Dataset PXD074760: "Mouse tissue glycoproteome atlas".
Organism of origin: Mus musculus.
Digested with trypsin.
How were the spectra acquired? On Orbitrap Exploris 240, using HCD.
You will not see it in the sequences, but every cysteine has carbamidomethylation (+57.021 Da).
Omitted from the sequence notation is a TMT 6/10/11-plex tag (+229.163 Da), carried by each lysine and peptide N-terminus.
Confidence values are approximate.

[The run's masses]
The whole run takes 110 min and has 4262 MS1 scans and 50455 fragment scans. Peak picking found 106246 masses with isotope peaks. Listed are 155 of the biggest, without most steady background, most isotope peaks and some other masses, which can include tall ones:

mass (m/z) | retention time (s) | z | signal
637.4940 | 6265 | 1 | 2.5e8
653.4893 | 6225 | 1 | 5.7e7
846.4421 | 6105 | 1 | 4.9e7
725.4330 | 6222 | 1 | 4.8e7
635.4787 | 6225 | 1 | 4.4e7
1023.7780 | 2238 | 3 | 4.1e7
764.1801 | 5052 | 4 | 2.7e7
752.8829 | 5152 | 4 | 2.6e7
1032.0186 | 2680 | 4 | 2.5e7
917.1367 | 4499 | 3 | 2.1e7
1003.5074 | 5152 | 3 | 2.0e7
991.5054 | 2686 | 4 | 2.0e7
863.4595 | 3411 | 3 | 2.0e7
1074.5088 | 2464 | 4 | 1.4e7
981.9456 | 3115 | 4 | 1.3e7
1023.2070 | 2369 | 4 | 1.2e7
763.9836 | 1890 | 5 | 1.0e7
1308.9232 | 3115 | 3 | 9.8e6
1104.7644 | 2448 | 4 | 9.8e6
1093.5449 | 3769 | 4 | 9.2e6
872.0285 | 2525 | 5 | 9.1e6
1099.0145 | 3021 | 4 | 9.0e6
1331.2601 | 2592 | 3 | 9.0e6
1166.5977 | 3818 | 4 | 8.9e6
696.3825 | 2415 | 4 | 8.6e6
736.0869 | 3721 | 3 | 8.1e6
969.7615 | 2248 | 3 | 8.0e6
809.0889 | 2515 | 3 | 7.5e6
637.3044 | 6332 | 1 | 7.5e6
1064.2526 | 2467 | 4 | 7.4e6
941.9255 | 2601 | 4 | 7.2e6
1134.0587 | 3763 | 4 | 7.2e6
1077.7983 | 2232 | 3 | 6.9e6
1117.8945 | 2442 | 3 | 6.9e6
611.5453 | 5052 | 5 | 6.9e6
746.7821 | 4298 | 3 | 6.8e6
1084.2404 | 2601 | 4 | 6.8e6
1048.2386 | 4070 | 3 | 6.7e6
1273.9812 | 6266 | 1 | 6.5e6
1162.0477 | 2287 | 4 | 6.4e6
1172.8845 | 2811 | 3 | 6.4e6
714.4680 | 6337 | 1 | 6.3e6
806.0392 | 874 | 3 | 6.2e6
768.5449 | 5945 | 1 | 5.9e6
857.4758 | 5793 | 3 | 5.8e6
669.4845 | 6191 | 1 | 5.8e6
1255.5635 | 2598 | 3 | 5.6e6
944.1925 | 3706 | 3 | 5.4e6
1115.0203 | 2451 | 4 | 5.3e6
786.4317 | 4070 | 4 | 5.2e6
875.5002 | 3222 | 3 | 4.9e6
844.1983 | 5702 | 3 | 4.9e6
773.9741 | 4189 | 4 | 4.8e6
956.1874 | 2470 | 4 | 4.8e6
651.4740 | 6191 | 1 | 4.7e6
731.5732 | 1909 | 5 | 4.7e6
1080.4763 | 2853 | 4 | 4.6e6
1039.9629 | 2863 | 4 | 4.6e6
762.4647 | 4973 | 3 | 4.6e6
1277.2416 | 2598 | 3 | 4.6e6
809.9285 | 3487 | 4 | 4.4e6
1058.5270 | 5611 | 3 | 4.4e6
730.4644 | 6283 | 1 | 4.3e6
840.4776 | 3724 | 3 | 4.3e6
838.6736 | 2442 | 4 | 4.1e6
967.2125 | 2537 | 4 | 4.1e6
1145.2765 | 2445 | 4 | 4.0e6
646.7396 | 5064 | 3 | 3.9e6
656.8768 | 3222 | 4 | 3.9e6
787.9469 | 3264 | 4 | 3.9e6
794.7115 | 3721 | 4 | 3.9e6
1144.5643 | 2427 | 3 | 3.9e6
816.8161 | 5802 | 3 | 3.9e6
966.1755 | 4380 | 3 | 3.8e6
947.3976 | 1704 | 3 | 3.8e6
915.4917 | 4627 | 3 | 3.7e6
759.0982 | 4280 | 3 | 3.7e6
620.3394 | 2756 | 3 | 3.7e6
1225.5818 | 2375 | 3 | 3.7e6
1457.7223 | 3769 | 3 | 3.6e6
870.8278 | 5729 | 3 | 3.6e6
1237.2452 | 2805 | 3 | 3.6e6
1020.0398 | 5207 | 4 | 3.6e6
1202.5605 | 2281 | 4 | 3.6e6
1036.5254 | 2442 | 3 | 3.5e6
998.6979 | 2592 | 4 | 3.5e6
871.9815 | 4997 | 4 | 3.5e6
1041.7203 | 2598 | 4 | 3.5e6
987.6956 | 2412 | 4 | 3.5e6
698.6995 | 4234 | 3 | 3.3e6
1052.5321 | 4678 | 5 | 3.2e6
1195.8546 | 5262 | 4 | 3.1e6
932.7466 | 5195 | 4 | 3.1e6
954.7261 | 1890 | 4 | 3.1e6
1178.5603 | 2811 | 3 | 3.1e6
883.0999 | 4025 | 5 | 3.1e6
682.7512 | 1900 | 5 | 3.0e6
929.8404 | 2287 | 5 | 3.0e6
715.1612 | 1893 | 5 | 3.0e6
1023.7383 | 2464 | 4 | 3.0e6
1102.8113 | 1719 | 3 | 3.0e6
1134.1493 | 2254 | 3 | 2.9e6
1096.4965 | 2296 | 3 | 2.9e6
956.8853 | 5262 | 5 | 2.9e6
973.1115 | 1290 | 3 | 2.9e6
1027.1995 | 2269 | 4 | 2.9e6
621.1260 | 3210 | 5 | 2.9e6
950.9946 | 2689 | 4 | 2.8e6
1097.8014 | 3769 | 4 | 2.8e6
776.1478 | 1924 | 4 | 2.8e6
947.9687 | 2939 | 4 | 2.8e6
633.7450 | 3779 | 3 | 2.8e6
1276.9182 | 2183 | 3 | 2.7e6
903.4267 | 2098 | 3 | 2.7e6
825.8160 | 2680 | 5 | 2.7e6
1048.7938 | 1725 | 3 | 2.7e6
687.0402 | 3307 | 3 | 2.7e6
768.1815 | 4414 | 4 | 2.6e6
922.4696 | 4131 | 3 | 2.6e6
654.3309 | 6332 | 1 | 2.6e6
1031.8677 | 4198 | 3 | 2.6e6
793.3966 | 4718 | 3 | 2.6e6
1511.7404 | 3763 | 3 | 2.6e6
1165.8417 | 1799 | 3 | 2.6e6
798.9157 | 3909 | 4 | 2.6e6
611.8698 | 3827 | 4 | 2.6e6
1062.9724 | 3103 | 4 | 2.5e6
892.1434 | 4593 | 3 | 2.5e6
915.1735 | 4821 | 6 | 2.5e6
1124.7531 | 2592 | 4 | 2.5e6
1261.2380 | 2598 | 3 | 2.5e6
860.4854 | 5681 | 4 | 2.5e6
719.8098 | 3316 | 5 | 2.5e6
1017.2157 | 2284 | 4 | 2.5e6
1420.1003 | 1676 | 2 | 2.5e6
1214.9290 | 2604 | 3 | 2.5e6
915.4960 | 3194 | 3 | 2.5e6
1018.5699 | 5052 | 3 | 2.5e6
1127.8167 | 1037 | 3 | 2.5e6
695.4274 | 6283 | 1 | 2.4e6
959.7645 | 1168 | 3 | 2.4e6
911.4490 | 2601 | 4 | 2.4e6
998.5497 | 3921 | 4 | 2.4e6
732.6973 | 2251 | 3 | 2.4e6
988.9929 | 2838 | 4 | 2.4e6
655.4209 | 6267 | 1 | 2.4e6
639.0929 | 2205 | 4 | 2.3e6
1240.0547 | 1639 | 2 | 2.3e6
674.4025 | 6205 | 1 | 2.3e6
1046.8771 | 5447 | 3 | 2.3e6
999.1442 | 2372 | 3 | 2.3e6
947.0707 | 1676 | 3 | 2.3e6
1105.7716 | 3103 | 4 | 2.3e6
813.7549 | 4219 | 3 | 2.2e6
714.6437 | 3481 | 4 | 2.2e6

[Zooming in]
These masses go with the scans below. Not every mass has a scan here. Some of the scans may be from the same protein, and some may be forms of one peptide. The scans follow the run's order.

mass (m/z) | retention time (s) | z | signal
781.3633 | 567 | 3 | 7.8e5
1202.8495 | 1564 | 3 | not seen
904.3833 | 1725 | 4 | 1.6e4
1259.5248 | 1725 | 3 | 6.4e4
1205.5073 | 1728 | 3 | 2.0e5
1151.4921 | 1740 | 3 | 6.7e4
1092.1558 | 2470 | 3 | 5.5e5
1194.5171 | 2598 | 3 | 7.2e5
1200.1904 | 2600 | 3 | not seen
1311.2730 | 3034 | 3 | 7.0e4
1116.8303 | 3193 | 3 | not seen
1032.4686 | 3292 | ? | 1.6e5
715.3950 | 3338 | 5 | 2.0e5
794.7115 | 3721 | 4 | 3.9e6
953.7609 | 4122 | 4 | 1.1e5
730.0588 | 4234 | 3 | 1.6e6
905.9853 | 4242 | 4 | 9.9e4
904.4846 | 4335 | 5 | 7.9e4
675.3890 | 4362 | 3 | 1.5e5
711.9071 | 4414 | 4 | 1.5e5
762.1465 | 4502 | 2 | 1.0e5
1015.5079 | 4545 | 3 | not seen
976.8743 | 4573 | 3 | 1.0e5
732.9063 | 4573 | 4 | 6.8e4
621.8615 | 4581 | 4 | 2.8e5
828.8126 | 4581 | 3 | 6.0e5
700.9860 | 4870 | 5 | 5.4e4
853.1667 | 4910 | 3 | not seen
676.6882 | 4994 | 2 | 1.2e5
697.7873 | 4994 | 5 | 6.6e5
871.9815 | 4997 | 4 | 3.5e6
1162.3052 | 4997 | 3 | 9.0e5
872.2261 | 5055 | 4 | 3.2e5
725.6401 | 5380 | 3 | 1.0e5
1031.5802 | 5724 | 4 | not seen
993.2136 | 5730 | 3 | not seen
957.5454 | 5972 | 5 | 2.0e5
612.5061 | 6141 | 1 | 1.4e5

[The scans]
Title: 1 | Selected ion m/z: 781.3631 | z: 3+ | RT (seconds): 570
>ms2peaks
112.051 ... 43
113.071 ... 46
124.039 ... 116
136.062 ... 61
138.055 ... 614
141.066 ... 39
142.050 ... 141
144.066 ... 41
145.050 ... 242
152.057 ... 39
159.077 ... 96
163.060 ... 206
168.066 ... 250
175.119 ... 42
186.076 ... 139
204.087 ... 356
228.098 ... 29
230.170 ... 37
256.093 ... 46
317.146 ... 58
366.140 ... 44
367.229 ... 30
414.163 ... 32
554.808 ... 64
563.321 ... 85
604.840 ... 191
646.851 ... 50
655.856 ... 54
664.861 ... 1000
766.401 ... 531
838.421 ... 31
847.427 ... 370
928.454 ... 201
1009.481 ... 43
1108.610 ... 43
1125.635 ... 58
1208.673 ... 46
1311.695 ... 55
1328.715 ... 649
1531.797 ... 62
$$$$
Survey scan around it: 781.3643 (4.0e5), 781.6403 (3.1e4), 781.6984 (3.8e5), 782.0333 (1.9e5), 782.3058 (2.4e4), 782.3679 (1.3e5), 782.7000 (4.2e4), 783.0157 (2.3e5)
Hits:
  HQNQTLR carrying about 1216 Da of N-glycan of unsettled composition [90%]
Protein: Cation-independent mannose-6-phosphate receptor (Igf2r, Q07113)
Annotation: HexNAc fragment oxonium at 138.06, HexNAc fragment oxonium at 144.07, HexNAc-2H2O oxonium at 168.07, y1+ at 175.12, HexNAc-H2O oxonium at 186.08, HexNAc oxonium at 204.09, cleaved tag at 230.17, HexHexNAc oxonium at 366.14, b1+ at 367.23, Y0++ at 563.32, Y1++ at 664.86, Y2++ at 766.40, b5+ at 838.42, Y3++ at 847.43, Y4++ at 928.45, Y5++ at 1009.48, Y0+ at 1125.64, Y1+ at 1328.72, Y2+ at 1531.80

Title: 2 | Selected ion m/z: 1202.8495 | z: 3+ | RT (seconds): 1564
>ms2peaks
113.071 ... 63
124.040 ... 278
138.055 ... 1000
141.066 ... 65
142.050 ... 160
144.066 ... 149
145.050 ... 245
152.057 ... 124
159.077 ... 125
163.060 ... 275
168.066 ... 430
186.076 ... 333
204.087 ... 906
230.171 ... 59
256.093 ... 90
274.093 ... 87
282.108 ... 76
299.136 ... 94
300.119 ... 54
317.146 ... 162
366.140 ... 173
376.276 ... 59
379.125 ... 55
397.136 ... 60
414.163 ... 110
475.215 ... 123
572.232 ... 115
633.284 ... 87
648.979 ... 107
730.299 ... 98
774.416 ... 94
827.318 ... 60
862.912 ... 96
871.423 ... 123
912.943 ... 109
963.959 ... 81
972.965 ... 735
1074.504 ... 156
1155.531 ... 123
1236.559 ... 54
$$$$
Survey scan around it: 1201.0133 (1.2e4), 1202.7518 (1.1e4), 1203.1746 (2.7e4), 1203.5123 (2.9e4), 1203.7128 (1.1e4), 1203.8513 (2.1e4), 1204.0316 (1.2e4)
Hits:
  MNYTGGDTCHK, glycosylated (about 1865 Da of glycan, composition uncertain) [90%]
Protein: Cation-independent mannose-6-phosphate receptor (Igf2r, Q07113)
Annotation: HexNAc fragment oxonium at 138.06, internal-TG-H2O at 141.07, HexNAc fragment oxonium at 144.07, internal-TG at 159.08, HexNAc-2H2O oxonium at 168.07, HexNAc-H2O oxonium at 186.08, HexNAc oxonium at 204.09, cleaved tag at 230.17, HexHexNAc oxonium at 366.14, y1+ at 376.28, Y1+++ at 648.98, y4+ at 774.42, y5-H2O+ at 871.42, Y1++ at 972.97, Y2++ at 1074.50, Y3++ at 1155.53, Y4++ at 1236.56

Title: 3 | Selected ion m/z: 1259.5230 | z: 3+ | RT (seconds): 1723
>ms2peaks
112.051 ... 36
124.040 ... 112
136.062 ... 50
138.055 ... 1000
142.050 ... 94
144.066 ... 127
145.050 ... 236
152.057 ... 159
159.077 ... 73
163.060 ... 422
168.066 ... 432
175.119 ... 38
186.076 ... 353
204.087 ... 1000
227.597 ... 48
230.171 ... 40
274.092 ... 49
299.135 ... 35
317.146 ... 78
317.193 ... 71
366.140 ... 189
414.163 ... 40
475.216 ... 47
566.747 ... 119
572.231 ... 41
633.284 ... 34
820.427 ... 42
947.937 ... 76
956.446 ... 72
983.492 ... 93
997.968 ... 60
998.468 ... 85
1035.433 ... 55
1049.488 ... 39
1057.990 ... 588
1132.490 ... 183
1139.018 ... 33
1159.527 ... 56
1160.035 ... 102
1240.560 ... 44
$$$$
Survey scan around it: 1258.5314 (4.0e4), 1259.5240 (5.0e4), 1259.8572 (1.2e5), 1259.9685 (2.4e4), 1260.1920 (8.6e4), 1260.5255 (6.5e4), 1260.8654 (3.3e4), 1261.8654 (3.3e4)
Hits:
  NATTYPPMCSQDAAR, glycosylated (about 1865 Da of glycan, composition uncertain) [90%]
Protein: Carboxylesterase 1F (Ces1f, Q91WU0)
Annotation: HexNAc fragment oxonium at 138.06, HexNAc fragment oxonium at 144.07, HexNAc-2H2O oxonium at 168.07, y1+ at 175.12, HexNAc-H2O oxonium at 186.08, HexNAc oxonium at 204.09, cleaved tag at 230.17, y3+ at 317.19, HexHexNAc oxonium at 366.14, y10++ at 566.75, Y0++ at 956.45, y9+ at 1035.43, Y1++ at 1057.99, y10+ at 1132.49, Y2++ at 1159.53, Y2++ M+1 at 1160.04, Y3++ at 1240.56

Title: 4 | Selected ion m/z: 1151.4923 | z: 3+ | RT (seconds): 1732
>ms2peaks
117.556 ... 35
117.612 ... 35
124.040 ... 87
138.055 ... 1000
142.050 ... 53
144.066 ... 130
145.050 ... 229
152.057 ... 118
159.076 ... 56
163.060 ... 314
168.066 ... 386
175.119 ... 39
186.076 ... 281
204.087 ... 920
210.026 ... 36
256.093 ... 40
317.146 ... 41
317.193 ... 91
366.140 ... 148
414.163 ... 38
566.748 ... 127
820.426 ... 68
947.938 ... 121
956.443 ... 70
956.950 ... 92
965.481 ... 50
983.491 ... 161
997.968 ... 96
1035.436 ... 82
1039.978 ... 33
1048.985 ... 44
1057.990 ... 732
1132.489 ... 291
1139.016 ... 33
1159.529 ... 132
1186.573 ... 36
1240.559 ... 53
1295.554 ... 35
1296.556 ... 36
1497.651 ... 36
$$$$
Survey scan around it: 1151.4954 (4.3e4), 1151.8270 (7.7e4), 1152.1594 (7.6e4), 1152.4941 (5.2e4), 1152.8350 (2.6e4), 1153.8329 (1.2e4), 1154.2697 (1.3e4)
Hits:
  NATTYPPMCSQDAAR plus an N-glycan near 1541 Da; its composition is open [90%]
Protein: Carboxylesterase 1F (Ces1f, Q91WU0)
Annotation: HexNAc fragment oxonium at 138.06, HexNAc fragment oxonium at 144.07, HexNAc-2H2O oxonium at 168.07, y1+ at 175.12, HexNAc-H2O oxonium at 186.08, HexNAc oxonium at 204.09, y3+ at 317.19, HexHexNAc oxonium at 366.14, y10++ at 566.75, Y0++ at 956.44, Y0++ M+1 at 956.95, y9+ at 1035.44, Y1++ at 1057.99, y10+ at 1132.49, Y2++ at 1159.53, Y3++ at 1240.56, y11+ at 1295.55, y11+ M+1 at 1296.56, y13+ at 1497.65

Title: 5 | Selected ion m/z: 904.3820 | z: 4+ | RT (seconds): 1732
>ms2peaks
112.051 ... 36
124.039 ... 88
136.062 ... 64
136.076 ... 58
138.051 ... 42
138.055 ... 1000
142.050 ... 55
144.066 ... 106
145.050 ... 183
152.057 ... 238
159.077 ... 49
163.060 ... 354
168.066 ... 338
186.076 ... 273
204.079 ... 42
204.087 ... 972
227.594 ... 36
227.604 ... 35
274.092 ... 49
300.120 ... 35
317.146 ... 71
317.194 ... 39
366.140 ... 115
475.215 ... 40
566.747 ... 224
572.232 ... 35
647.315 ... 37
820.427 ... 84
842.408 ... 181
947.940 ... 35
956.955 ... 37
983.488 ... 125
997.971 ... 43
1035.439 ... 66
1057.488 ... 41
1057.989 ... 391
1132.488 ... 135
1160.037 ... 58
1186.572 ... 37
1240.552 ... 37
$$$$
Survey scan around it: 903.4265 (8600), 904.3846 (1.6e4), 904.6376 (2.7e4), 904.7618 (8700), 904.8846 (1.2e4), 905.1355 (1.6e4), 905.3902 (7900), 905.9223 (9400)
Hits:
  NATTYPPMCSQDAAR with an N-glycan of about 1703 Da, composition not settled [90%]
Protein: Carboxylesterase 1F (Ces1f, Q91WU0)
Annotation: Imm-Y at 136.08, HexNAc fragment oxonium at 138.06, HexNAc fragment oxonium at 144.07, HexNAc-2H2O oxonium at 168.07, HexNAc-H2O oxonium at 186.08, HexNAc oxonium at 204.09, y3+ at 317.19, HexHexNAc oxonium at 366.14, y10++ at 566.75, y6+ at 647.32, y9+ at 1035.44, Y1++ at 1057.99, y10+ at 1132.49, Y3++ at 1240.55

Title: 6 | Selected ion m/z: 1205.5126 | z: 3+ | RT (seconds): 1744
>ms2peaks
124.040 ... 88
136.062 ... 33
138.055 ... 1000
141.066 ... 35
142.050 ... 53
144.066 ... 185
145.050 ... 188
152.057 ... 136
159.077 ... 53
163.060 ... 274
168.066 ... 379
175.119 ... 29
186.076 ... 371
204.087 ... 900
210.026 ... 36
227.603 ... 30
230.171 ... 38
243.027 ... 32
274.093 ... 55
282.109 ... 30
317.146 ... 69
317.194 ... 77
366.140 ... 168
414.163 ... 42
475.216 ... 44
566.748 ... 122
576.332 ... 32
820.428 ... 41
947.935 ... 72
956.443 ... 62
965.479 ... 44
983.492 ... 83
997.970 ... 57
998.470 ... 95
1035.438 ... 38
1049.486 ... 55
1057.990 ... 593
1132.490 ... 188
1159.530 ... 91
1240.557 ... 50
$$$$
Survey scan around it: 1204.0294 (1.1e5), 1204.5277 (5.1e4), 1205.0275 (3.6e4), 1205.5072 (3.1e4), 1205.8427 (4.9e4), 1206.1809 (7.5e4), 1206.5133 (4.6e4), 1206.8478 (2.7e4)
Hits:
  NATTYPPMCSQDAAR plus an N-glycan near 1703 Da; its composition is open [90%]
Protein: Carboxylesterase 1F (Ces1f, Q91WU0)
Annotation: HexNAc fragment oxonium at 138.06, HexNAc fragment oxonium at 144.07, HexNAc-2H2O oxonium at 168.07, y1+ at 175.12, HexNAc-H2O oxonium at 186.08, HexNAc oxonium at 204.09, cleaved tag at 230.17, y3+ at 317.19, HexHexNAc oxonium at 366.14, y10++ at 566.75, Y0++ at 956.44, y9+ at 1035.44, Y1++ at 1057.99, y10+ at 1132.49, Y2++ at 1159.53, Y3++ at 1240.56

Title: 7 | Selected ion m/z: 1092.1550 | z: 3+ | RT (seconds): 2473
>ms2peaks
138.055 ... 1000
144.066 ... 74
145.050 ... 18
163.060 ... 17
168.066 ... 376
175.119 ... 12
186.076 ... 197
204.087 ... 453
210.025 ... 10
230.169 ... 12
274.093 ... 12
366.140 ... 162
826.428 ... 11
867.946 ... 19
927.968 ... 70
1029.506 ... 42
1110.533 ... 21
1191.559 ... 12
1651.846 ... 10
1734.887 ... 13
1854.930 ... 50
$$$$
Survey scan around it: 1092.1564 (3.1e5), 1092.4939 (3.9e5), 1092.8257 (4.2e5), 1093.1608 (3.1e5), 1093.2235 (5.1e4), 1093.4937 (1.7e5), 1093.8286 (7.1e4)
Hits: unassigned

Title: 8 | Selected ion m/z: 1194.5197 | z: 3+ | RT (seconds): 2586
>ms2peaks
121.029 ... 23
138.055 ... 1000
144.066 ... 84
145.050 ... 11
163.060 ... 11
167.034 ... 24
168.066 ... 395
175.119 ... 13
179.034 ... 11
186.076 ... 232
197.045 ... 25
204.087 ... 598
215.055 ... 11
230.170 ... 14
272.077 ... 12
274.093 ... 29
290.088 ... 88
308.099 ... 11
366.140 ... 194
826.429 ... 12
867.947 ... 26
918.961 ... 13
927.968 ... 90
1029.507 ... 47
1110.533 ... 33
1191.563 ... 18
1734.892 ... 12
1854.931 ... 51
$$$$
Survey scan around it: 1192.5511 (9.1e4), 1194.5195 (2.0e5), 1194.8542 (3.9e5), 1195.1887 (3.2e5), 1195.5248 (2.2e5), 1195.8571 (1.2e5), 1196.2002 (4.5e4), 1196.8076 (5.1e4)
Hits: no confident match

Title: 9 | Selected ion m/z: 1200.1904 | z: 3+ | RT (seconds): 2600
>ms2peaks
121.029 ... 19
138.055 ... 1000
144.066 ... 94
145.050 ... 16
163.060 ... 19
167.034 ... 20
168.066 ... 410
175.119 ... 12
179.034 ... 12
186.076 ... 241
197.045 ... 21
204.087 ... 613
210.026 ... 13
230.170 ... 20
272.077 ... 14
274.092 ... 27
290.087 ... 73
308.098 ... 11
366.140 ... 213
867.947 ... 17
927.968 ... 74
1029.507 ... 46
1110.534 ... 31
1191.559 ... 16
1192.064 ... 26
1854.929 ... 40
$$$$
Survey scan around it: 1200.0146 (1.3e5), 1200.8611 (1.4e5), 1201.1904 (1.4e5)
Hits: no reliable match

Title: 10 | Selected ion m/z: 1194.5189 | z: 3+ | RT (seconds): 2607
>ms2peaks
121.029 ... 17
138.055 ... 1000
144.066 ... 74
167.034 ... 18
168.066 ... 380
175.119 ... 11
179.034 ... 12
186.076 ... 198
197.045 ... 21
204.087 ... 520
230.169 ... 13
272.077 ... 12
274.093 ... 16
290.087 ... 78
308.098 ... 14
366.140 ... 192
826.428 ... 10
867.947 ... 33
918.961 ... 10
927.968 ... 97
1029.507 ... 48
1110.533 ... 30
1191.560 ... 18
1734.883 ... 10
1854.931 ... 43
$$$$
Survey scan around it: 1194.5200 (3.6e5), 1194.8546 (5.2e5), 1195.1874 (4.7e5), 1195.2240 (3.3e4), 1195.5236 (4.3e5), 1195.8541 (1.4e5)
Hits: no peptide assigned

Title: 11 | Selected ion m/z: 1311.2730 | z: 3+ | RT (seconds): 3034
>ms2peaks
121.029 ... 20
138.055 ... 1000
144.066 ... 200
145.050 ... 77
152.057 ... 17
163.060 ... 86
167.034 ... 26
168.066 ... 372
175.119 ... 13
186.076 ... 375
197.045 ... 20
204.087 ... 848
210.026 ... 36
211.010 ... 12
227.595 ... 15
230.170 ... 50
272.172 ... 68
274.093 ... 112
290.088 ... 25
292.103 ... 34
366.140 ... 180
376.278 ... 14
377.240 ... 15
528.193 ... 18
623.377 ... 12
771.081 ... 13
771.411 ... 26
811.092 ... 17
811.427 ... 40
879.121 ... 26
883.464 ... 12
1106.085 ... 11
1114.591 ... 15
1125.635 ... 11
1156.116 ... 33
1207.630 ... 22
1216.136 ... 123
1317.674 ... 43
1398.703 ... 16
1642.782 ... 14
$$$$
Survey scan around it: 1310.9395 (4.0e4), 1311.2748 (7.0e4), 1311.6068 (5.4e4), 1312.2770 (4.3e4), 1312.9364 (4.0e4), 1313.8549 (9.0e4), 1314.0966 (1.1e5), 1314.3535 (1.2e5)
Hits:
  FVFMEEGSNKTVEPR, glycosylated (about 1703 Da of glycan, composition uncertain), taking the precursor as the M+1 isotope peak [90%]
Protein: 2-oxoglutarate and iron-dependent oxygenase domain-containing protein 3 (Ogfod3, Q9D136)
Annotation: HexNAc fragment oxonium at 138.06, HexNAc fragment oxonium at 144.07, HexNAc-2H2O oxonium at 168.07, y1+ at 175.12, HexNAc-H2O oxonium at 186.08, HexNAc oxonium at 204.09, cleaved tag at 230.17, y2+ at 272.17, HexHexNAc oxonium at 366.14, b1+ at 377.24, Hex2HexNAc oxonium at 528.19, b3+ at 623.38, Y1+++ at 811.09, Y1+++ M+1 at 811.43, b5+ at 883.46, Y0++ at 1114.59, Y1++ at 1216.14, Y2++ at 1317.67, Y3++ at 1398.70

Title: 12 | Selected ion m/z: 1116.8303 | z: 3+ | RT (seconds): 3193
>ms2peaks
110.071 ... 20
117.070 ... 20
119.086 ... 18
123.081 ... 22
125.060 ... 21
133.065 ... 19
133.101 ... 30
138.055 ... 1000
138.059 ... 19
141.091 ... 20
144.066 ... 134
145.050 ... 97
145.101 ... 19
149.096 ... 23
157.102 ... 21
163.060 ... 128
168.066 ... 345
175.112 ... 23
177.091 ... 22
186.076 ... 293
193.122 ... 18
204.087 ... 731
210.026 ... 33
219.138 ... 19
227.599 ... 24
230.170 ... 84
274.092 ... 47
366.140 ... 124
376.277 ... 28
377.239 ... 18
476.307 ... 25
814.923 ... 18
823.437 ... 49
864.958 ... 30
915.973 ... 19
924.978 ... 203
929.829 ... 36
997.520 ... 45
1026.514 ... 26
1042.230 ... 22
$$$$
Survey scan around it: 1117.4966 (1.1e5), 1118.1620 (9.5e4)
Hits:
  FVFMEEGSNK, glycosylated (about 1703 Da of glycan, composition uncertain) [90%]
Protein: 2-oxoglutarate and iron-dependent oxygenase domain-containing protein 3 (Ogfod3, Q9D136)
Annotation: HexNAc fragment oxonium at 138.06, HexNAc fragment oxonium at 144.07, HexNAc-2H2O oxonium at 168.07, HexNAc-H2O oxonium at 186.08, HexNAc oxonium at 204.09, cleaved tag at 230.17, HexHexNAc oxonium at 366.14, y1+ at 376.28, b1+ at 377.24, b2+ at 476.31, Y0++ at 823.44, Y1++ at 924.98, Y2++ at 1026.51

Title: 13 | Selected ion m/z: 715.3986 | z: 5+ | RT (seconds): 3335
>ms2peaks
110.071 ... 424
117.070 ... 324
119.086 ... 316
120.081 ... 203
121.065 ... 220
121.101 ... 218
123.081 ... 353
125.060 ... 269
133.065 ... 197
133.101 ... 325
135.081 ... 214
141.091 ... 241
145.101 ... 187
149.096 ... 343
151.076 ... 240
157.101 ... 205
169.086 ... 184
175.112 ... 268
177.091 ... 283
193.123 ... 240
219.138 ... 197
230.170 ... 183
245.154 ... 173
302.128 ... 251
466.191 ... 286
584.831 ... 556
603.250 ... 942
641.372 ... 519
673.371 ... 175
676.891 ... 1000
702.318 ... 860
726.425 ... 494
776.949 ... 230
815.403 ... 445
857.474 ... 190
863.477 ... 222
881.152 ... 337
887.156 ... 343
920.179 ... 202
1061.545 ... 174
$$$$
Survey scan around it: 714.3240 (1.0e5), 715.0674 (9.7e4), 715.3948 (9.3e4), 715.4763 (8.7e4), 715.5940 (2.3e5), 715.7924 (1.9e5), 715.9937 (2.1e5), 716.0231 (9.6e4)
Hits:
  DVRPITEQIAVTAGCKTTTSAVIVHCMR [90%]
Protein: Carboxylesterase 1F (Ces1f, Q91WU0)
Annotation: Imm-H at 110.07, cleaved tag at 230.17, y4++ at 302.13, y3+ at 466.19, b8++ at 584.83, y4+ at 603.25, b9++ at 641.37, b10++ at 676.89, y5+ at 702.32, b11++ at 726.43, b12++ at 776.95, y6+ at 815.40, b20+++ at 863.48, b21+++ at 887.16, b22+++ at 920.18, y17++ at 1061.55

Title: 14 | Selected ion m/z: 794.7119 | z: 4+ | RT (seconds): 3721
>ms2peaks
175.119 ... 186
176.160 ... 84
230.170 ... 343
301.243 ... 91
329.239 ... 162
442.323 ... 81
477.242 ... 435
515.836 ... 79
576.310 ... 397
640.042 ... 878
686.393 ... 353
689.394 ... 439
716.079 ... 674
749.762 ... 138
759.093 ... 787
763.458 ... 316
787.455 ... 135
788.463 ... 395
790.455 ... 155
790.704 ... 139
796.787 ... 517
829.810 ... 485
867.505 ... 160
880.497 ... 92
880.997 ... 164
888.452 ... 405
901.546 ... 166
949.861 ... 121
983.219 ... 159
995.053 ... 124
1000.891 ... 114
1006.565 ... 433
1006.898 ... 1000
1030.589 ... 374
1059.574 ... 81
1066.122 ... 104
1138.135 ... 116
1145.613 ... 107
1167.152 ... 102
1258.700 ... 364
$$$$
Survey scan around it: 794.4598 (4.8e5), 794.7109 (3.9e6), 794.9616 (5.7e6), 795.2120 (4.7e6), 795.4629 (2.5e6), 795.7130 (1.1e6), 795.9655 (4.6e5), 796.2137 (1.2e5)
Hits:
  VLEDSDLKKSDIDEIVLVGGSTR [99%]
Protein: Endoplasmic reticulum chaperone BiP (Hspa5, P20029)
Annotation: y1+ at 175.12, cleaved tag at 230.17, a1+ at 301.24, b1+ at 329.24, b2+ at 442.32, y5+ at 477.24, y6+ at 576.31, b11+++ at 640.04, b4+ at 686.39, y7+ at 689.39, b13+++ at 716.08, b14+++ at 759.09, y17+++ at 763.46, y8+ at 788.46, precursor-NH3++++ at 790.46, precursor-NH3++++ M+1 at 790.70, b15+++ at 796.79, b16+++ at 829.81, b17+++ at 867.51, b6+ at 888.45, y9+ at 901.55, y22+++ at 949.86, y10+ at 1030.59, b14++ at 1138.14, y11+ at 1145.61, y12+ at 1258.70

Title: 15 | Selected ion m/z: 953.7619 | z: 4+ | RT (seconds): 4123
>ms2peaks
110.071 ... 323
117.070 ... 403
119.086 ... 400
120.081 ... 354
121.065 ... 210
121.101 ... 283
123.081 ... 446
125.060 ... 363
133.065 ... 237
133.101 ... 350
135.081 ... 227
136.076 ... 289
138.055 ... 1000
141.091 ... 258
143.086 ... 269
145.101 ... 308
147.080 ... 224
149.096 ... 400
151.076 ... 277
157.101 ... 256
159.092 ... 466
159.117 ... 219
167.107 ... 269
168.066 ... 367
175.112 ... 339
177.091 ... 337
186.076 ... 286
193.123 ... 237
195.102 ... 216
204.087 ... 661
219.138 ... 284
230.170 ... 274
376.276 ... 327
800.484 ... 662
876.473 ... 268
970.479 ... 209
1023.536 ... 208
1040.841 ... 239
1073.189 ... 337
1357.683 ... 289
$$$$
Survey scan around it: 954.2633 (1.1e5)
Hits:
  EVDEQMLNVQNKNSSYFVEWIPNNVK [60%]
Protein: Tubulin beta-5 chain (Tubb5, P99024) (or a close relative), if the peptide is right
Annotation: Imm-F at 120.08, Imm-Y at 136.08, Imm-W at 159.09, cleaved tag at 230.17, y1+ at 376.28, y5+ at 800.48

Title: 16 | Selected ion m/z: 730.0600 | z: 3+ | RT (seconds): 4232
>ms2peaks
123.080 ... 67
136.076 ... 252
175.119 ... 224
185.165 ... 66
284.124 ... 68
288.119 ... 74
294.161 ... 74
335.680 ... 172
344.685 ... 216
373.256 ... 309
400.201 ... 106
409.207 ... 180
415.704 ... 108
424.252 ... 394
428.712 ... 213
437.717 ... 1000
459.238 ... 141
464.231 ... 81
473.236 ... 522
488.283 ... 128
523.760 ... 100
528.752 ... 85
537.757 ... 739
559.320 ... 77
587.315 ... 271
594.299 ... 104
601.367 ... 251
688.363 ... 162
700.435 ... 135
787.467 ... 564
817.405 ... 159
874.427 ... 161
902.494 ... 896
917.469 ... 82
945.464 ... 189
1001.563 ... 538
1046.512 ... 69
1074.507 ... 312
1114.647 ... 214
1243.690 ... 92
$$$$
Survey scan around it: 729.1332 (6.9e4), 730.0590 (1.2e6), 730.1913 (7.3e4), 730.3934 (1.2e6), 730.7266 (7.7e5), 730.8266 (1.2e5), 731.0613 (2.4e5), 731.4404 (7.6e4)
Hits:
  GHYTEGAELVDSVLDVVR [99%]
Protein: Tubulin beta-5 chain (Tubb5, P99024) (or a close relative)
Annotation: Imm-Y at 136.08, y1+ at 175.12, internal-TEG at 288.12, b3++ at 294.16, b4-H2O++ at 335.68, b4++ at 344.69, y3+ at 373.26, b5-H2O++ at 400.20, b5++ at 409.21, b2+ at 424.25, b6-H2O++ at 428.71, b6++ at 437.72, b7-H2O++ at 464.23, b7++ at 473.24, y4+ at 488.28, b8-H2O++ at 528.75, b8++ at 537.76, a3+ at 559.32, b3+ at 587.32, b9++ at 594.30, y5+ at 601.37, b4+ at 688.36, y6+ at 700.44, y7+ at 787.47, b5+ at 817.41, b6+ at 874.43, y8+ at 902.49, a7+ at 917.47, b7+ at 945.46, y9+ at 1001.56, a8+ at 1046.51, b8+ at 1074.51, y10+ at 1114.65, y11+ at 1243.69

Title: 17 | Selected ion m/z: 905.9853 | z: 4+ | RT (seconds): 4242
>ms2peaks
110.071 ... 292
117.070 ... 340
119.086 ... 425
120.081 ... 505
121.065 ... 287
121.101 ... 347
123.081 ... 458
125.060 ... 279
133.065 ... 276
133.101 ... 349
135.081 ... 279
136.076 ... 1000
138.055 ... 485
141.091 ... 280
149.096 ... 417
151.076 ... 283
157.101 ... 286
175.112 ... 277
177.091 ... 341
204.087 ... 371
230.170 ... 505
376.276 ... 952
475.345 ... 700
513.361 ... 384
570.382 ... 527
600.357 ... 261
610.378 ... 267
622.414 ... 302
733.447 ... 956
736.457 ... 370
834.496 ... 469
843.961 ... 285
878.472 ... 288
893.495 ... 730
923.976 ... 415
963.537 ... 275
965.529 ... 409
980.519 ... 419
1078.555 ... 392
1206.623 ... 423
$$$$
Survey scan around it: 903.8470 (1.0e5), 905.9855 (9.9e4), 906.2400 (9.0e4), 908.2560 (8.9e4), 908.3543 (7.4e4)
Hits:
  EKIHLEFSEDCLYLNIYTPADFSK as its M+1 isotope [65%]
  EKIHLEFSEDCLYLN(+0.98)IYTPADFSK [20%]
Protein: Carboxylesterase 1F (Ces1f, Q91WU0)
Annotation under the best match: Imm-H at 110.07, Imm-F at 120.08, Imm-Y at 136.08, cleaved tag at 230.17, y1+ at 376.28, y3+ at 610.38, b10++ at 843.96, y6+ at 893.50, b11++ at 923.98, b12++ at 980.52

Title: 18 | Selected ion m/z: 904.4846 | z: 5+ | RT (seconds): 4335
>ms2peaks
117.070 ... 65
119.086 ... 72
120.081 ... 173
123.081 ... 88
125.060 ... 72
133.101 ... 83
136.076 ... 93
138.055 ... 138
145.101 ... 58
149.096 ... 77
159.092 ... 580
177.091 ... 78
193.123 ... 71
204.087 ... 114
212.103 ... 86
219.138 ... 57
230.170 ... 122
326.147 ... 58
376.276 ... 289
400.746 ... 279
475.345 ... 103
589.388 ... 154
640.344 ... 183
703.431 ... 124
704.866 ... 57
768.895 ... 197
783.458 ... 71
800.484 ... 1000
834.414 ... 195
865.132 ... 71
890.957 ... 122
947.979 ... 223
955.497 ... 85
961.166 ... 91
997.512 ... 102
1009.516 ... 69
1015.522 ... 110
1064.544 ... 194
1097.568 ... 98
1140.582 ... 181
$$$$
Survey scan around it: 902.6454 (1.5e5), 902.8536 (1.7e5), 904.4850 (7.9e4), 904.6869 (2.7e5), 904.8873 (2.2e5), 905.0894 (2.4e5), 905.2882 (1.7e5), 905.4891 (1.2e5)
Hits:
  MSMKEVDEQMLNVQNKNSSYFVEWIPNNVK [99%]
Protein: Tubulin beta-5 chain (Tubb5, P99024) (or a close relative)
Annotation: Imm-F at 120.08, Imm-Y at 136.08, Imm-W at 159.09, internal-PN at 212.10, cleaved tag at 230.17, internal-PNN at 326.15, y1+ at 376.28, y5++ at 400.75, y2+ at 475.35, y3+ at 589.39, b7++ at 640.34, y4+ at 703.43, b8++ at 704.87, b9++ at 768.90, y5-NH3+ at 783.46, y5+ at 800.48, b10++ at 834.41, b16+++ at 865.13, b11++ at 890.96, b12++ at 947.98, b19+++ at 961.17, b13++ at 997.51, b20+++ at 1015.52, b21+++ at 1064.54, b22+++ at 1097.57, b23+++ at 1140.58

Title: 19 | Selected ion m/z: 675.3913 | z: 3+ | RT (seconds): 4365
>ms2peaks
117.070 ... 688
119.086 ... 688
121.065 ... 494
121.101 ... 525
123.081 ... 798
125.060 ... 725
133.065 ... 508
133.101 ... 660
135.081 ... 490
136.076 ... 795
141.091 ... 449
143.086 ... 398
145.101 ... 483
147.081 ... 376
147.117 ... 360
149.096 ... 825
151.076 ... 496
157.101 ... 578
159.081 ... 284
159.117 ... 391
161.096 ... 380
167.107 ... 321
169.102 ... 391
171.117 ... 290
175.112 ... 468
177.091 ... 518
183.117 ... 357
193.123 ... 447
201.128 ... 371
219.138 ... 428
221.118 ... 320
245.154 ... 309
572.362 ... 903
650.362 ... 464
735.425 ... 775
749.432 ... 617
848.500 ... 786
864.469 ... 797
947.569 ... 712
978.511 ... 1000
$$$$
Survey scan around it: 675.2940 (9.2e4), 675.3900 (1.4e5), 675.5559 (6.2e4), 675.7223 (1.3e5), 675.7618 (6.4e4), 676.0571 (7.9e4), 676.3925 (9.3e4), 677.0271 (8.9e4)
Hits:
  ALSAYENVVVVAIQYR [99%]
Protein: Carboxylesterase 1F (Ces1f, Q91WU0)
Annotation: Imm-Y at 136.08, b4+ at 572.36, y5+ at 650.36, b5+ at 735.43, y6+ at 749.43, y7+ at 848.50, b6+ at 864.47, y8+ at 947.57, b7+ at 978.51

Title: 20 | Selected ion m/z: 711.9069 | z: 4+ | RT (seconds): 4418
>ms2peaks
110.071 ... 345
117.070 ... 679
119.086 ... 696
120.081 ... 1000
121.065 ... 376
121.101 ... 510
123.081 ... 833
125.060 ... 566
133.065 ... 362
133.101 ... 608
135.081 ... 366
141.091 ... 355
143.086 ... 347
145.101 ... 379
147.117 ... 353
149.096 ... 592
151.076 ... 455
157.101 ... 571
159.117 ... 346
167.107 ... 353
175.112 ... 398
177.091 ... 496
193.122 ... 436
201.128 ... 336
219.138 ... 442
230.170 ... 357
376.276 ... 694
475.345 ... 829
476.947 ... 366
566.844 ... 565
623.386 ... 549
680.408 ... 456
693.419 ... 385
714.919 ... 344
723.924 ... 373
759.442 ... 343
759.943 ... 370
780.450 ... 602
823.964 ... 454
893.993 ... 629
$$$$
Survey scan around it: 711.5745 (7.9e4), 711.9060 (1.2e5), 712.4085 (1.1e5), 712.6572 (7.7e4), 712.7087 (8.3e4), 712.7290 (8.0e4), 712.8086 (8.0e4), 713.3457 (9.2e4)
Hits:
  RPGGHLVSVLNSAEASFLSSMVK [90%]
Protein: Regenerating islet-derived protein 3-beta (Reg3b, P35230)
Annotation: Imm-H at 110.07, Imm-F at 120.08, cleaved tag at 230.17, y1+ at 376.28, y2+ at 475.35, b9++ at 566.84, b10++ at 623.39, b11++ at 680.41, y4+ at 693.42, b12-H2O++ at 714.92, b12++ at 723.92, b13++ at 759.44, b13++ M+1 at 759.94, y5+ at 780.45, b14++ at 823.96, b16-H2O++ at 893.99

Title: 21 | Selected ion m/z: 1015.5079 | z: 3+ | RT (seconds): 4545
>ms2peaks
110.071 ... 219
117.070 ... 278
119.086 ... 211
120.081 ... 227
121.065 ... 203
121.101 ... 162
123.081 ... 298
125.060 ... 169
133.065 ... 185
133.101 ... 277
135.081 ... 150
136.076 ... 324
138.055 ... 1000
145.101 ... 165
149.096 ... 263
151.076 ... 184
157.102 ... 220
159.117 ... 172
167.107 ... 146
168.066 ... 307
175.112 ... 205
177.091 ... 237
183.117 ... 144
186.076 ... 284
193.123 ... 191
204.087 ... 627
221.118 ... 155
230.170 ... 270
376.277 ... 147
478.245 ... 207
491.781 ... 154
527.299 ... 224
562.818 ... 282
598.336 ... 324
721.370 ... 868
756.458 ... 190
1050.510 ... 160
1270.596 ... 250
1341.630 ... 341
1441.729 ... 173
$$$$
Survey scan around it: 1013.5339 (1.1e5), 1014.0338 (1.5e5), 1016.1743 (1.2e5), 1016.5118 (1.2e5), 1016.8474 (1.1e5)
Hits:
  RGEAIPEAAAMDYVAGYALCLDMTAR [90%]
Protein: Oxaloacetate tautomerase FAHD1, mitochondrial (Fahd1, Q8R0F8)
Annotation: Imm-Y at 136.08, cleaved tag at 230.17, y4+ at 478.25, b7++ at 491.78, b8++ at 527.30, b9++ at 562.82, b10++ at 598.34, b12++ at 721.37, b5+ at 756.46, y9+ at 1050.51, y11+ at 1270.60, y12+ at 1341.63, b12+ at 1441.73

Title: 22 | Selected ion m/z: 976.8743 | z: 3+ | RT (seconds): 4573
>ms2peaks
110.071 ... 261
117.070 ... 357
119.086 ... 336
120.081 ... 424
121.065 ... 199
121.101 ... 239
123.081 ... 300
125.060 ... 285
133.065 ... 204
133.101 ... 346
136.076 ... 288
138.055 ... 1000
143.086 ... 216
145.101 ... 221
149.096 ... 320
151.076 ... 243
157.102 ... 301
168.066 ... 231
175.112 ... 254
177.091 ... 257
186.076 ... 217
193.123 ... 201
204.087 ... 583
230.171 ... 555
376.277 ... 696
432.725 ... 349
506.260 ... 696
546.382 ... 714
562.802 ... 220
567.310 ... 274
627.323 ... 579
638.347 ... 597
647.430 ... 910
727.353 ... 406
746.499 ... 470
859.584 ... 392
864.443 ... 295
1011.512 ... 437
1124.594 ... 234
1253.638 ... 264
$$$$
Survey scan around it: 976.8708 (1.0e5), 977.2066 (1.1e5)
Hits:
  HAEAPEFIEMSVEQEILVTGIK [99%]
Protein: ATP synthase F(1) complex catalytic subunit beta, mitochondrial (Atp5f1b, P56480)
Annotation: Imm-H at 110.07, Imm-F at 120.08, cleaved tag at 230.17, y1+ at 376.28, b6++ at 432.73, b7++ at 506.26, y3+ at 546.38, b8++ at 562.80, b3+ at 567.31, b9++ at 627.32, b4+ at 638.35, y4+ at 647.43, b11-H2O++ at 727.35, y5+ at 746.50, y6+ at 859.58, b6+ at 864.44, b7+ at 1011.51, b8+ at 1124.59, b9+ at 1253.64

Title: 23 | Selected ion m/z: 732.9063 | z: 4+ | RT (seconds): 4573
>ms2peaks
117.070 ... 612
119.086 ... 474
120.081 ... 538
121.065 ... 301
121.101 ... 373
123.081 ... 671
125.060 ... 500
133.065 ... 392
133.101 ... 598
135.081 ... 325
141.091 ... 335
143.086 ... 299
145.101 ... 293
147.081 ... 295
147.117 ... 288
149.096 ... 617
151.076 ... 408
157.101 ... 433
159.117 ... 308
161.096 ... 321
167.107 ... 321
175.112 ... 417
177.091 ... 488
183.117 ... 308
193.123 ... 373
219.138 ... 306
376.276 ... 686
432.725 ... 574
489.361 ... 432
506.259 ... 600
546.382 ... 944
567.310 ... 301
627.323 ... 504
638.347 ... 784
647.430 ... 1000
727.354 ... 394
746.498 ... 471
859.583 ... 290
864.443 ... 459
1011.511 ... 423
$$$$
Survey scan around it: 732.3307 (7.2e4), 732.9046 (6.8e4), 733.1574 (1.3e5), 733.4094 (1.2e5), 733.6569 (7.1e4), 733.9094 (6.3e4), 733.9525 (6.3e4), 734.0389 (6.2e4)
The same neutral mass as scan 22, in a different charge state and at about the same time. Recurring here: that scan's b7+, b7++, b9++, y1+, y3+, y4+, y5+ and y6+.
Hits:
  HAEAPEFIEMSVEQEILVTGIK [99%]
Protein: ATP synthase F(1) complex catalytic subunit beta, mitochondrial (Atp5f1b, P56480)
Annotation: Imm-F at 120.08, y1+ at 376.28, b6++ at 432.73, y2+ at 489.36, b7++ at 506.26, y3+ at 546.38, b3+ at 567.31, b9++ at 627.32, b4+ at 638.35, y4+ at 647.43, b11-H2O++ at 727.35, y5+ at 746.50, y6+ at 859.58, b6+ at 864.44, b7+ at 1011.51

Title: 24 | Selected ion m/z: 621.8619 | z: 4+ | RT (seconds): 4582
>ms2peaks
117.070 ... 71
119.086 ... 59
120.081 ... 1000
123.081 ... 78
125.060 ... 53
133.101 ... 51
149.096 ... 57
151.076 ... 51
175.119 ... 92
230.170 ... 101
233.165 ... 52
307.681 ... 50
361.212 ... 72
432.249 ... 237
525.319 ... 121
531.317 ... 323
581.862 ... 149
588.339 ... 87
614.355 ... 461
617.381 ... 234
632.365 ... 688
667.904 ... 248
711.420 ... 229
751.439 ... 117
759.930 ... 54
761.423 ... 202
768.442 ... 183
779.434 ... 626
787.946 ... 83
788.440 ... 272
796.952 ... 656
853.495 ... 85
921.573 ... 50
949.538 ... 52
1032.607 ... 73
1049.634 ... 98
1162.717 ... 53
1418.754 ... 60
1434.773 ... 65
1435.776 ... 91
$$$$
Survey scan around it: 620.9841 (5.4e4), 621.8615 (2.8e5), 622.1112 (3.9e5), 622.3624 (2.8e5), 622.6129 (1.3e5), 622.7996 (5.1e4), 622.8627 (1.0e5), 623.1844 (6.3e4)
Hits:
  MAVTFIGNSTAIQELFKR [99%]
Protein: Tubulin beta-5 chain (Tubb5, P99024)
Annotation: Imm-F at 120.08, y1+ at 175.12, cleaved tag at 230.17, b1+ at 361.21, b2+ at 432.25, y6++ at 525.32, b3+ at 531.32, y7++ at 581.86, b4-H2O+ at 614.36, y8++ at 617.38, b4+ at 632.37, y9++ at 667.90, y10++ at 711.42, a5+ at 751.44, y11-NH3++ at 759.93, b5-H2O+ at 761.42, y11++ at 768.44, b5+ at 779.43, y12-H2O++ at 787.95, y12-NH3++ at 788.44, y12++ at 796.95, y13++ at 853.50, y5+ at 921.57, b7+ at 949.54, y6-NH3+ at 1032.61, y6+ at 1049.63, y7+ at 1162.72, b12-NH3+ at 1418.75, b12+ at 1435.78

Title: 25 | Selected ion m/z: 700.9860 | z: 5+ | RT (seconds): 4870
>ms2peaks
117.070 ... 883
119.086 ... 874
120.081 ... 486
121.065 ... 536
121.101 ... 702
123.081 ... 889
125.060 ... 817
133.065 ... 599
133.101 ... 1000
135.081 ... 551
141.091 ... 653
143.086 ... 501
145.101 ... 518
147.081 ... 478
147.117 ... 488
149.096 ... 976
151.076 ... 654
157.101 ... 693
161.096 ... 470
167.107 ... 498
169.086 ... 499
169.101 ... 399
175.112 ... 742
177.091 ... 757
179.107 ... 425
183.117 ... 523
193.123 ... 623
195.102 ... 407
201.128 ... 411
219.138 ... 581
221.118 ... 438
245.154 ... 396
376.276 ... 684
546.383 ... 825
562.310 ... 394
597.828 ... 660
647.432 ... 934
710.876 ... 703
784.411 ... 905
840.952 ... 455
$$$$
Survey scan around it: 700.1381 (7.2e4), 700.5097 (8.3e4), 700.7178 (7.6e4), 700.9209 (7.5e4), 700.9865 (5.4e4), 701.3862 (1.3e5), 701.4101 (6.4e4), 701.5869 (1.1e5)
Against scan 22, the neutral mass is about 572.29 Da heavier. Shared peaks include that scan's y1+, y3+ and y4+.
Hits:
  QFAPIHAEAPEFIEM(+15.99)SVEQEILVTGIK [90%]
Protein: ATP synthase F(1) complex catalytic subunit beta, mitochondrial (Atp5f1b, P56480)
Annotation: Imm-F at 120.08, y1+ at 376.28, y3+ at 546.38, b8++ at 562.31, b9++ at 597.83, y4+ at 647.43, b11++ at 710.88, b12++ at 784.41, b13++ at 840.95

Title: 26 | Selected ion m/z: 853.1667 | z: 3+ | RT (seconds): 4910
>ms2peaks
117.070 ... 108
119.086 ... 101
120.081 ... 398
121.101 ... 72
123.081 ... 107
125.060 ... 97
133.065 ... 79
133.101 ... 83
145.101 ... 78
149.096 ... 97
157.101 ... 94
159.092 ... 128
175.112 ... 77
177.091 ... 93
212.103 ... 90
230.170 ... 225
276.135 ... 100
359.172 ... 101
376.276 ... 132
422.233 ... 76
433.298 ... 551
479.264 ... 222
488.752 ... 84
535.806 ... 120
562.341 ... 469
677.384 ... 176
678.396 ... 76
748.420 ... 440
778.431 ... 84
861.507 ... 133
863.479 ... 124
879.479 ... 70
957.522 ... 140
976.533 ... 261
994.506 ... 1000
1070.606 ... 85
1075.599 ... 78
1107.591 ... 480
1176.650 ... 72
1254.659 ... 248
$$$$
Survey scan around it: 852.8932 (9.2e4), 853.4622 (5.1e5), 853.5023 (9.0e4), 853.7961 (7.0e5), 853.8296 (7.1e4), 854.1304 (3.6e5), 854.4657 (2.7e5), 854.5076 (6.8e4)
Hits:
  AISAAENAILEVAVIGQSGTGK [90%]
Protein: Interferon gamma inducible protein 47 (Ifi47, Q99M59)
Annotation: cleaved tag at 230.17, y1+ at 376.28, y2+ at 433.30, y5+ at 678.40, y7+ at 863.48, b8+ at 957.52, b9+ at 1070.61
Likely interfering peptide: YGINTTDIFQTVDLWEGK, charge 3, m/z 853.46; its peaks: y3+ at 562.34, b4+ at 677.38, y4+ at 748.42, b5+ at 778.43, y5+ at 861.51, b6+ at 879.48, y6+ at 976.53, b7+ at 994.51, y7+ at 1075.60, b8+ at 1107.59, y8+ at 1176.65, b9+ at 1254.66

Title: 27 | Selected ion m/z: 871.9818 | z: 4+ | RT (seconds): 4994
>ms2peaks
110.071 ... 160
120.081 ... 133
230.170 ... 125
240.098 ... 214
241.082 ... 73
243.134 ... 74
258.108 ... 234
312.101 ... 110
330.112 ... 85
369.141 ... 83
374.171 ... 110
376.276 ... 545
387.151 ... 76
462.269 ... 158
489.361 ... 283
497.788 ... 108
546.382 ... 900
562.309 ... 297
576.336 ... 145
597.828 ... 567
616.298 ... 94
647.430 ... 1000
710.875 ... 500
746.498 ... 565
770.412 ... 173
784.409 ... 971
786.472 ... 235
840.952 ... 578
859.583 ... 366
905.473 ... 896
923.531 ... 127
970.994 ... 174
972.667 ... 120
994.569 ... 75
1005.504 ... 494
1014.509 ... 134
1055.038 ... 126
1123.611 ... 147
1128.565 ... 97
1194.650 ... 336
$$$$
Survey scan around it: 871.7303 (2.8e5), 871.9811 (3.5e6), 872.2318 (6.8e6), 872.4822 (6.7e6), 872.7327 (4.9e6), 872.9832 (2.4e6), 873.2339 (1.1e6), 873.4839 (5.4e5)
Relative to scan 25, the neutral mass is about 16.00 Da lighter. The peaks in common include scan 25's b8++, b9++, b11++, b12++, b13++, y1+, y3+ and y4+.
Hits:
  QFAPIHAEAPEFIEMSVEQEILVTGIK [98%]
Protein: ATP synthase F(1) complex catalytic subunit beta, mitochondrial (Atp5f1b, P56480)
Annotation: Imm-H at 110.07, Imm-F at 120.08, cleaved tag at 230.17, internal-EQ-H2O at 240.10, internal-IE at 243.13, internal-EQ at 258.11, internal-EQE-H2O at 369.14, internal-PEF at 374.17, y1+ at 376.28, internal-EQE at 387.15, b6++ at 462.27, y2+ at 489.36, b7++ at 497.79, y3+ at 546.38, b8++ at 562.31, b3+ at 576.34, b9++ at 597.83, internal-PEFIE at 616.30, y4+ at 647.43, b11++ at 710.88, y5+ at 746.50, b12++ at 784.41, b5+ at 786.47, b13++ at 840.95, y6+ at 859.58, b14++ at 905.47, b6+ at 923.53, b15++ at 970.99, y7+ at 972.67, b7+ at 994.57, b16-H2O++ at 1005.50, b16++ at 1014.51, b17-H2O++ at 1055.04, b8+ at 1123.61, b18++ at 1128.57, b9+ at 1194.65

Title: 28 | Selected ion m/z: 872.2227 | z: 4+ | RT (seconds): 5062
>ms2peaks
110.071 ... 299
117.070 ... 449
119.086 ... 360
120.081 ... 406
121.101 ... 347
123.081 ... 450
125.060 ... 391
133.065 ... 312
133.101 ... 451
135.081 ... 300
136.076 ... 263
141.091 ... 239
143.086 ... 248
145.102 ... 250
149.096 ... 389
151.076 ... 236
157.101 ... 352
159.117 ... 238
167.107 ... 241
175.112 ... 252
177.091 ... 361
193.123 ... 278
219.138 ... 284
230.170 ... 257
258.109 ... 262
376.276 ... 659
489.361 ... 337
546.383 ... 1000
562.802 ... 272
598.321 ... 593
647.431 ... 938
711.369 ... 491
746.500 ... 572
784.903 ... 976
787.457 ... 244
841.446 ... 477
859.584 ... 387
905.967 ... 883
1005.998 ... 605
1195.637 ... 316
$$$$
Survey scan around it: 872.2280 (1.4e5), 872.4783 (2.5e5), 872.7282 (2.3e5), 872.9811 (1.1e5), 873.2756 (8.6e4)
Against scan 27, the neutral mass is about 0.96 Da heavier. The peaks in common include scan 27's y1+, y2+, y3+, y4+, y5+ and y6+. Moved by the same mass, divided by the ion's charge: that scan's b8++ to 562.80, b9+ to 1195.64, b9++ to 598.32, b11++ to 711.37, b12++ to 784.90.
Hits:
  Q(+0.98)FAPIHAEAPEFIEMSVEQEILVTGIK [95%]
Protein: ATP synthase F(1) complex catalytic subunit beta, mitochondrial (Atp5f1b, P56480)
Annotation: Imm-H at 110.07, Imm-F at 120.08, cleaved tag at 230.17, internal-EQ at 258.11, y1+ at 376.28, y2+ at 489.36, y3+ at 546.38, b8++ at 562.80, b9++ at 598.32, y4+ at 647.43, b11++ at 711.37, y5+ at 746.50, b12++ at 784.90, b5+ at 787.46, b13++ at 841.45, y6+ at 859.58, b14++ at 905.97, b16-H2O++ at 1006.00, b9+ at 1195.64

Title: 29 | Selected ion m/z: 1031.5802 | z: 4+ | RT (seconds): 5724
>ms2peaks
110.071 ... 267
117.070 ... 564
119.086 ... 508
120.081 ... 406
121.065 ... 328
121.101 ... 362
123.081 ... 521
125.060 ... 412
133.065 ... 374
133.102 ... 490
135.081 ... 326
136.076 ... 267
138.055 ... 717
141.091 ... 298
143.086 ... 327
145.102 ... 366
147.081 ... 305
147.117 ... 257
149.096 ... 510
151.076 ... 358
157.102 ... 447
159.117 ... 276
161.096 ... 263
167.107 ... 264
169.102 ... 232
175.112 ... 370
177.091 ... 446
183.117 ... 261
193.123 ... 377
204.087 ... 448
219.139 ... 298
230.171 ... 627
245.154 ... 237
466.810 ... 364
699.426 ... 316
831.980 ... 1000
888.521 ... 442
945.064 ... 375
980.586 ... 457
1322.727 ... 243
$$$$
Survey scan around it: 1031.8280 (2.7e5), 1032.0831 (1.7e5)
Hits:
  ILQDYKSLQDIIAILGMDELSEEDKLTVSR [60%]
Protein: ATP synthase F(1) complex catalytic subunit beta, mitochondrial (Atp5f1b, P56480), if the peptide is right
Annotation: Imm-Y at 136.08, cleaved tag at 230.17, y6++ at 466.81, b4+ at 699.43, b10++ at 831.98, b11++ at 888.52, b12++ at 945.06, b13++ at 980.59

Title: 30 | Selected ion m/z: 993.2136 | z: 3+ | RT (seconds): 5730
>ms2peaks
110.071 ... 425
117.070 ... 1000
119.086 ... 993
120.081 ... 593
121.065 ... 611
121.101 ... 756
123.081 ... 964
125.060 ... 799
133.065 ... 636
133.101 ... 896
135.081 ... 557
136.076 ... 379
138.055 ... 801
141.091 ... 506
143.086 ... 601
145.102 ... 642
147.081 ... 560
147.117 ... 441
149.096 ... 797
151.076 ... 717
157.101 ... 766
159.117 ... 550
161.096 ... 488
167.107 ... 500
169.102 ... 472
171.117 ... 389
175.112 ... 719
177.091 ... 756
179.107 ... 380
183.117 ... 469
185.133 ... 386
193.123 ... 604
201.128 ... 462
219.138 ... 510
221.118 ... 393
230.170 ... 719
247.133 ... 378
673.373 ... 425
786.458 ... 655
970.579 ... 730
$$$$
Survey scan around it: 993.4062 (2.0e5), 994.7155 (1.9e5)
Hits:
  SLQDIIAILGMDELSEEDKLTVS [60%]
Protein: ATP synthase F(1) complex catalytic subunit beta, mitochondrial (Atp5f1b, P56480), if the peptide is right
Annotation: cleaved tag at 230.17, b4+ at 673.37, b5+ at 786.46, b7+ at 970.58

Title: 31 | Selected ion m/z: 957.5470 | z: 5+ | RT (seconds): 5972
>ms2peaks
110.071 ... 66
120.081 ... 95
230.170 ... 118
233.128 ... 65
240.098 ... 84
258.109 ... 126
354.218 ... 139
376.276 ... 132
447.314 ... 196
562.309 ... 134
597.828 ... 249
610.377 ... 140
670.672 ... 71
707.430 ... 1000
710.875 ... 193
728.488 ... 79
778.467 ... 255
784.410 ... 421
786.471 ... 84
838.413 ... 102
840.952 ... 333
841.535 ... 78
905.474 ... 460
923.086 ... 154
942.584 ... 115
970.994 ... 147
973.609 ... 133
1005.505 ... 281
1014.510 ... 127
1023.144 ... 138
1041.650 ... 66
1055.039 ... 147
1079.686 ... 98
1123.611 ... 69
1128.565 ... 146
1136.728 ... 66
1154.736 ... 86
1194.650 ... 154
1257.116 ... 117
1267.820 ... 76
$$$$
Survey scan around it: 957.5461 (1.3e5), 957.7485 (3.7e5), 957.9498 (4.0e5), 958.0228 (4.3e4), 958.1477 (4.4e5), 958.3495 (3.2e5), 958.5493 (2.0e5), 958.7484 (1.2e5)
Compared with scan 27, the neutral mass is about 1298.80 Da heavier. Shared peaks include scan 27's b11++, b12++, b13++, b14++, b15++, b16++, b18++ and y1+.
Hits:
  QFAPIHAEAPEFIEMSVEQEILVTGIKVVDLLAPYAK [98%]
Protein: ATP synthase F(1) complex catalytic subunit beta, mitochondrial (Atp5f1b, P56480)
Annotation: Imm-H at 110.07, Imm-F at 120.08, cleaved tag at 230.17, internal-EQ-H2O at 240.10, internal-EQ at 258.11, y4++ at 354.22, y1+ at 376.28, y2+ at 447.31, b8++ at 562.31, b9++ at 597.83, y3+ at 610.38, y4+ at 707.43, b11++ at 710.88, y5+ at 778.47, b12++ at 784.41, b5+ at 786.47, b13++ at 840.95, b14++ at 905.47, y13++ at 923.09, b15++ at 970.99, y14++ at 973.61, b16-H2O++ at 1005.51, b16++ at 1014.51, y15++ at 1023.14, b17-H2O++ at 1055.04, y16++ at 1079.69, b8+ at 1123.61, b18++ at 1128.57, b9+ at 1194.65, b20++ at 1257.12

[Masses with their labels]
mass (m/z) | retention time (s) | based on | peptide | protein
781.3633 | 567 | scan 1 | HQNQTLR with an N-glycan of about 1216 Da, composition not settled | Igf2r
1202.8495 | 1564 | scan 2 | MNYTGGDTCHK, glycosylated (about 1865 Da of glycan, composition uncertain) | Igf2r
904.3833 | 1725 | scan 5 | NATTYPPMCSQDAAR, glycosylated (about 1703 Da of glycan, composition uncertain) | Ces1f
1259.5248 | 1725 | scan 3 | NATTYPPMCSQDAAR carrying about 1865 Da of N-glycan of unsettled composition | Ces1f
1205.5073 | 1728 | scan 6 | NATTYPPMCSQDAAR with an N-glycan of about 1703 Da, composition not settled | Ces1f
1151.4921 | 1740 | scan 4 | NATTYPPMCSQDAAR with an N-glycan of about 1541 Da, composition not settled | Ces1f
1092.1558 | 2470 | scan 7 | not assigned | -
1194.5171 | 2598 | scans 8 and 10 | not assigned | -
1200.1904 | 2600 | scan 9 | not assigned | -
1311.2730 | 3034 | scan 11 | FVFMEEGSNKTVEPR with an N-glycan of about 1703 Da, composition not settled, taking the precursor as the M+1 isotope peak | Ogfod3
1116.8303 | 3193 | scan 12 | FVFMEEGSNK plus an N-glycan near 1703 Da; its composition is open | Ogfod3
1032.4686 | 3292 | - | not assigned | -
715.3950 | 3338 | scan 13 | DVRPITEQIAVTAGCKTTTSAVIVHCMR | Ces1f
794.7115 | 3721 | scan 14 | VLEDSDLKKSDIDEIVLVGGSTR | Hspa5
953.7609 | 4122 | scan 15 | EVDEQMLNVQNKNSSYFVEWIPNNVK (uncertain) | Tubb5 (or a close relative), if the peptide is right
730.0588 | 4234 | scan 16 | GHYTEGAELVDSVLDVVR | Tubb5 (or a close relative)
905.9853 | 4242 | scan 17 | EKIHLEFSEDCLYLNIYTPADFSK as its M+1 isotope (uncertain) | Ces1f
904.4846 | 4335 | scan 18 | MSMKEVDEQMLNVQNKNSSYFVEWIPNNVK | Tubb5 (or a close relative)
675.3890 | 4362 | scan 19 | ALSAYENVVVVAIQYR | Ces1f
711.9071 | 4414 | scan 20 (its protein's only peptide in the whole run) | RPGGHLVSVLNSAEASFLSSMVK | Reg3b (rests on one peptide)
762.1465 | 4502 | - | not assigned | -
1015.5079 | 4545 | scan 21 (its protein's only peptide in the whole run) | RGEAIPEAAAMDYVAGYALCLDMTAR | Fahd1 (rests on one peptide)
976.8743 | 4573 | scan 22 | HAEAPEFIEMSVEQEILVTGIK | Atp5f1b
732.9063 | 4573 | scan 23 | HAEAPEFIEMSVEQEILVTGIK | Atp5f1b
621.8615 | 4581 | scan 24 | MAVTFIGNSTAIQELFKR | Tubb5
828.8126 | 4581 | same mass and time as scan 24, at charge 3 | MAVTFIGNSTAIQELFKR | Tubb5
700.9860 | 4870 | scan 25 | QFAPIHAEAPEFIEM(+15.99)SVEQEILVTGIK | Atp5f1b
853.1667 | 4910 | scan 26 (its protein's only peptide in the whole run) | AISAAENAILEVAVIGQSGTGK | Ifi47 (rests on one peptide)
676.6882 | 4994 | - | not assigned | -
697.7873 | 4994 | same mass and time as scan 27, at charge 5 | QFAPIHAEAPEFIEMSVEQEILVTGIK | Atp5f1b
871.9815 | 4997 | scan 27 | QFAPIHAEAPEFIEMSVEQEILVTGIK | Atp5f1b
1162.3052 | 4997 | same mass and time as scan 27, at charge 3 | QFAPIHAEAPEFIEMSVEQEILVTGIK | Atp5f1b
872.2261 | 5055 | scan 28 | Q(+0.98)FAPIHAEAPEFIEMSVEQEILVTGIK | Atp5f1b
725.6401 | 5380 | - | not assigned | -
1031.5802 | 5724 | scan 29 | ILQDYKSLQDIIAILGMDELSEEDKLTVSR (uncertain) | Atp5f1b, if the peptide is right
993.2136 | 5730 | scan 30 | SLQDIIAILGMDELSEEDKLTVS (uncertain) | Atp5f1b, if the peptide is right
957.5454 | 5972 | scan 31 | QFAPIHAEAPEFIEMSVEQEILVTGIKVVDLLAPYAK | Atp5f1b
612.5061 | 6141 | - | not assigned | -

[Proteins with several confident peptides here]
- Scans 1 and 2: 2 peptides of Cation-independent mannose-6-phosphate receptor (Igf2r, Q07113). These scans cover residues 393-399 and 1304-1314 of its 2483 residues.
- Scans 3, 4, 5, 6, 13, 17 and 19: 4 peptides of Carboxylesterase 1F (Ces1f, Q91WU0). These scans cover residues 79-93, 106-129, 156-171 and 259-286 of its 561 residues.
- Scans 11 and 12: 2 peptides of 2-oxoglutarate and iron-dependent oxygenase domain-containing protein 3 (Ogfod3, Q9D136). These scans cover residues 255-269 of its 315 residues.
- Scans 16, 18 and 24: 3 peptides of Tubulin beta-5 chain (Tubb5, P99024). These scans cover residues 104-121, 321-350 and 363-380 of its 444 residues. 2 of the peptides could also come from a close relative. Scan 15 may belong here too.
- Scans 22, 23, 25, 27, 28 and 31: 3 peptides of ATP synthase F(1) complex catalytic subunit beta, mitochondrial (Atp5f1b, P56480). These scans cover residues 162-198 of its 529 residues. Scans 29 and 30 may belong here too.